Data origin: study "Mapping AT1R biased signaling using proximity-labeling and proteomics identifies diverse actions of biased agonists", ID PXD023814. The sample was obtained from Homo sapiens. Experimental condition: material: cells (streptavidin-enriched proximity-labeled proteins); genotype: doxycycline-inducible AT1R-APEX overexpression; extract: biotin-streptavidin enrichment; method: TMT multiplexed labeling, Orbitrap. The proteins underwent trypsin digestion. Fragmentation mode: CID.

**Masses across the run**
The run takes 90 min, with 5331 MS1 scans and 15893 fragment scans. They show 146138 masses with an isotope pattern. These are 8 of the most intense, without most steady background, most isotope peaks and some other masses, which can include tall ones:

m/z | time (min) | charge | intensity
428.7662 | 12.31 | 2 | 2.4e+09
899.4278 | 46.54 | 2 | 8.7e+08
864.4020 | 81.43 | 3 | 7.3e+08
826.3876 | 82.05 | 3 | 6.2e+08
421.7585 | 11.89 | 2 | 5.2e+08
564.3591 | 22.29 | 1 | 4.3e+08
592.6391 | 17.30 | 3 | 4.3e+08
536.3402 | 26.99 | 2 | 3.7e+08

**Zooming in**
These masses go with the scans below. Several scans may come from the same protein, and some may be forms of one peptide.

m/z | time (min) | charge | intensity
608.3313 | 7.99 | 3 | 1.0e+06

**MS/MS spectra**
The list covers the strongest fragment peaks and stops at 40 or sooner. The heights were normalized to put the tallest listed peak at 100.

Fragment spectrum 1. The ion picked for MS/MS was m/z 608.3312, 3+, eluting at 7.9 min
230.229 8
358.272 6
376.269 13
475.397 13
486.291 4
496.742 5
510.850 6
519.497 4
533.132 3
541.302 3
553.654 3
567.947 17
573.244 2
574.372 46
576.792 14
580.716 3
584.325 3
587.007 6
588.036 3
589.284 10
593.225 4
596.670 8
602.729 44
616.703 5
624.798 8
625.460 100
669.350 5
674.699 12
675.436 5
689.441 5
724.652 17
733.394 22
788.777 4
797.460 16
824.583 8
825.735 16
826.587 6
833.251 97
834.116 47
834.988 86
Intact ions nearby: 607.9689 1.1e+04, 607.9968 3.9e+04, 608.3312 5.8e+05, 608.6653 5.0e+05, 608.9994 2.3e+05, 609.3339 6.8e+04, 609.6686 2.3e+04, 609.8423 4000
Assignment: (tmt)-QQQQQQNDVVK(tmt) + a sodium ion in place of a proton (+21.982 Da) (site open)
ID confidence: toss-up
Could also be: (tmt)-NQRRSESRPGNHR (long shot)
More than one peptide fits the precursor and some of the fragments.
Protein: Ras-related protein Rab-35 (RAB35, Q15286), if the peptide is right
Marked peaks (first sequence): 376.269 -> y1; 541.302 -> y7²⁺; 669.350 -> y9²⁺; 733.394 -> y10²⁺; 486.291 -> b2; 358.272 -> y1-H2O

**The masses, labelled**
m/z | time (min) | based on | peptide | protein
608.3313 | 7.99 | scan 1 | (tmt)-QQQQQQNDVVK(tmt), carrying a sodium ion in place of a proton (+21.982 Da) at an undetermined site (only a guess) | RAB35, if the peptide is right